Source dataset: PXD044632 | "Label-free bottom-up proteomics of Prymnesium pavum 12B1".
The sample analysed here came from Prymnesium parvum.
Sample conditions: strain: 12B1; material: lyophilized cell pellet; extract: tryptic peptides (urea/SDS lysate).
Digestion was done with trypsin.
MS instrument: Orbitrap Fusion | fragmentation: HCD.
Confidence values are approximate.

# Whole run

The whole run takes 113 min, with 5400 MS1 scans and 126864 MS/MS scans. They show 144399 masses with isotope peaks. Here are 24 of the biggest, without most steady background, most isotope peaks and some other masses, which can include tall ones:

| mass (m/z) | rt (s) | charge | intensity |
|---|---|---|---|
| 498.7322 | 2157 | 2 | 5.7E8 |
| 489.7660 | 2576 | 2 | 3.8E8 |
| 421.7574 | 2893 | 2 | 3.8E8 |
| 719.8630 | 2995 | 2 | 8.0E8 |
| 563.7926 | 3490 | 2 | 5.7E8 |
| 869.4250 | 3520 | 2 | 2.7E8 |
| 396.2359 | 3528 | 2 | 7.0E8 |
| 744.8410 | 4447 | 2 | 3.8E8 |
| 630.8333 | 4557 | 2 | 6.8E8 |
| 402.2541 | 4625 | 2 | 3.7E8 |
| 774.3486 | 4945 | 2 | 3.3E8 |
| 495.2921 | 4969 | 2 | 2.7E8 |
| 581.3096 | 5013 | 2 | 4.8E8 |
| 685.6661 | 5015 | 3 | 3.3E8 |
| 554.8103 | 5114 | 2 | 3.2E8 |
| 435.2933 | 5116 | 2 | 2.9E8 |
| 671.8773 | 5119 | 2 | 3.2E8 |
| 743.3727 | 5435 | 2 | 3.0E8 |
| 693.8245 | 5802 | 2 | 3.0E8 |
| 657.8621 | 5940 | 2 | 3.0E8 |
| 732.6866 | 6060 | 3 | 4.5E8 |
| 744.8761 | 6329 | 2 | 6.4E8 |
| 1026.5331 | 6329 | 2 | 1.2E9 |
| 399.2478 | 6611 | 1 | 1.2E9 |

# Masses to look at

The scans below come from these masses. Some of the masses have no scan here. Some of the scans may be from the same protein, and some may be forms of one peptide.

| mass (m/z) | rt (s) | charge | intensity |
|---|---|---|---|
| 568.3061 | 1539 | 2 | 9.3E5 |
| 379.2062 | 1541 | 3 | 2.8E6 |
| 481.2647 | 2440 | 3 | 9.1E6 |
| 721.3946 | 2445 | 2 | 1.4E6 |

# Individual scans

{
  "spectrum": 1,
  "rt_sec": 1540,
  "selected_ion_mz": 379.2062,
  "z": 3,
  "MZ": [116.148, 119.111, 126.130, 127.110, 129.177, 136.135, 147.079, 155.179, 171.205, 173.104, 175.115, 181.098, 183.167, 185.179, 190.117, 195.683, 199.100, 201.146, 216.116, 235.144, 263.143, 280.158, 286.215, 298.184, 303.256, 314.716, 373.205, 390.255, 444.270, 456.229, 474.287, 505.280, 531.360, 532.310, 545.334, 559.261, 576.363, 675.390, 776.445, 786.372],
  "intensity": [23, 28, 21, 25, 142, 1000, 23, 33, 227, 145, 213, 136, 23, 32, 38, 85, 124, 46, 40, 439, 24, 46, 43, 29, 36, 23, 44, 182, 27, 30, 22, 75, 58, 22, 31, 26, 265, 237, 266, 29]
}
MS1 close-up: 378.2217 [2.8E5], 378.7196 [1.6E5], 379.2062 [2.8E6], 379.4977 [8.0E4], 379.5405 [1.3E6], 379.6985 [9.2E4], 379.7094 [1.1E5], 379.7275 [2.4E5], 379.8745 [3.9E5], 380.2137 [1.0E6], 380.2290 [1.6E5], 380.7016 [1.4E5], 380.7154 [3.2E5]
Assignments: y3 +SKR 390.255, y4 +D 505.280, y6 +VA 675.390, y7 +T 776.445, b2 +YV 263.143, y5-NH3²⁺ 280.158, a2 235.144, precursor-H2O³⁺ 373.205, internal VPT 298.184
Possible peptides: {"YVPTVADSKR": "99%"}
Protein: inositol-3-phosphate synthase (AB1Y20_023734, A0AB34JEP3)

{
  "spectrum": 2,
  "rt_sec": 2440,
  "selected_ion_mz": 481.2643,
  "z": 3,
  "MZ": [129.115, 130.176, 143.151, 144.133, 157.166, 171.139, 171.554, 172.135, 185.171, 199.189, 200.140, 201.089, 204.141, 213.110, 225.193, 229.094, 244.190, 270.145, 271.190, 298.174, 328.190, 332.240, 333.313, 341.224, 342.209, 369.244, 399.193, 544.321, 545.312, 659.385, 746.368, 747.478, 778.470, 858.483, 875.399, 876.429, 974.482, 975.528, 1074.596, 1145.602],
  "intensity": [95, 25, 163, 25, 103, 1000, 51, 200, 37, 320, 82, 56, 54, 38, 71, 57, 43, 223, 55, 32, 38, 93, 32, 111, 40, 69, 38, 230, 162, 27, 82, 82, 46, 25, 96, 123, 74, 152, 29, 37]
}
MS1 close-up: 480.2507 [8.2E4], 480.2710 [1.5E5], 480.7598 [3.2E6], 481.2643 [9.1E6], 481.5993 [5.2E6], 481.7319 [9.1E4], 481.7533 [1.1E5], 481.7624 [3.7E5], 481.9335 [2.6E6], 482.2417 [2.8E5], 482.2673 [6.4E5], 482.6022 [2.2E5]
Assignments: y2 +GK 204.141, y3 +K 332.240, y5 +PD 544.321, y7 +SD 746.368, y8 +E 875.399, y9 +V 974.482, b4 369.244
Possible peptides: {"VVVAVVESDPDKGK": "99%"}
Protein: Elongation factor 1-gamma (AB1Y20_011907, A0AB34IKR5)

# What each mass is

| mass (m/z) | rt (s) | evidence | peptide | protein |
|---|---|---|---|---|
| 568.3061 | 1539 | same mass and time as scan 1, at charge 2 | YVPTVADSKR | inositol-3-phosphate synthase (A0AB34JEP3) |
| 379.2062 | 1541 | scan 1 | YVPTVADSKR | inositol-3-phosphate synthase (A0AB34JEP3) |
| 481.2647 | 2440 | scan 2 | VVVAVVESDPDKGK | Elongation factor 1-gamma (A0AB34IKR5) |
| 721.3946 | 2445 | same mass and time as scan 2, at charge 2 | VVVAVVESDPDKGK | Elongation factor 1-gamma (A0AB34IKR5) |